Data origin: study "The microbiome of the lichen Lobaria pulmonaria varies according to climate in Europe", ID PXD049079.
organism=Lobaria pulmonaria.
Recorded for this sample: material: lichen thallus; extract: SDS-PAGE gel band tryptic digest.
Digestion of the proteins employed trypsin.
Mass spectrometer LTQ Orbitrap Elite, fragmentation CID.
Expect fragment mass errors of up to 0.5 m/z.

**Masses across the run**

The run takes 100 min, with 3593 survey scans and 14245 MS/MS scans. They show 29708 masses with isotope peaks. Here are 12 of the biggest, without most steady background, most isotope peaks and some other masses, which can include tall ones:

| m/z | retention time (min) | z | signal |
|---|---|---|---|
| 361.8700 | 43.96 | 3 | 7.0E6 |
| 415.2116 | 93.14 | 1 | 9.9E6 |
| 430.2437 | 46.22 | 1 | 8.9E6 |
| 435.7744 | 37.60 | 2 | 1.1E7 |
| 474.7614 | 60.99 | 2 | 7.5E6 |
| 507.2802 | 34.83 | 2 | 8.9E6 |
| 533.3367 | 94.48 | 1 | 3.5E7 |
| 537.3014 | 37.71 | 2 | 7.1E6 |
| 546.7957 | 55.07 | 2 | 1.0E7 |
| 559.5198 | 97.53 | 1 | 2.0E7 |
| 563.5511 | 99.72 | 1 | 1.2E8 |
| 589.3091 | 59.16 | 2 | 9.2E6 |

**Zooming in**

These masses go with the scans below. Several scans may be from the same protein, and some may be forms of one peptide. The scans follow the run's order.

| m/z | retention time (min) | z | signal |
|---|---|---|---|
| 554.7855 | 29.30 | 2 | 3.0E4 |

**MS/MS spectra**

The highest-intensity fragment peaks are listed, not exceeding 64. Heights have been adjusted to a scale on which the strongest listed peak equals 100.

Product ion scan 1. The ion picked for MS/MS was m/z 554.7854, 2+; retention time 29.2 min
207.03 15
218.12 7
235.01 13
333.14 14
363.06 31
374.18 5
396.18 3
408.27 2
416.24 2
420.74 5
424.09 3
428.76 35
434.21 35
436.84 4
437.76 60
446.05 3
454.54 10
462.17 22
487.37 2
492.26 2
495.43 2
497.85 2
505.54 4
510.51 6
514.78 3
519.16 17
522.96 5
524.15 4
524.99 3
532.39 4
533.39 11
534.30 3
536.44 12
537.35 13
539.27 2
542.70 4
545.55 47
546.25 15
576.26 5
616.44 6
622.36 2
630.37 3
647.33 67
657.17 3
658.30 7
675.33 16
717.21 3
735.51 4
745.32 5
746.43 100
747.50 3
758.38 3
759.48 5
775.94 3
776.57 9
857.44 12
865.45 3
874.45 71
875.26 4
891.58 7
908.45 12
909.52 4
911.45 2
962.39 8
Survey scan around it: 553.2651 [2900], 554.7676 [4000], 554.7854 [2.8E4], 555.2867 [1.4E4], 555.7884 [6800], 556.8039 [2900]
What each peak is: 374.18 = y3 | 487.37 = y4 | 616.44 = y5 | 745.32 = y6 | 908.45 = y7 | 519.16 = y8 2+ | 622.36 = b5 | 735.51 = b6 | 962.39 = b8 | 717.21 = b6-H2O | 545.55 = precursor-H2O 2+ | 909.52 = y7 iso1
Best hit: AQ[Deamidated]YEEIARK
Confidence in the match: 0.85
Close rivals: other (0.15)

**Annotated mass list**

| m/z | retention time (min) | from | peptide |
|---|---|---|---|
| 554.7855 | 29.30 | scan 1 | AQ[Deamidated]YEEIARK |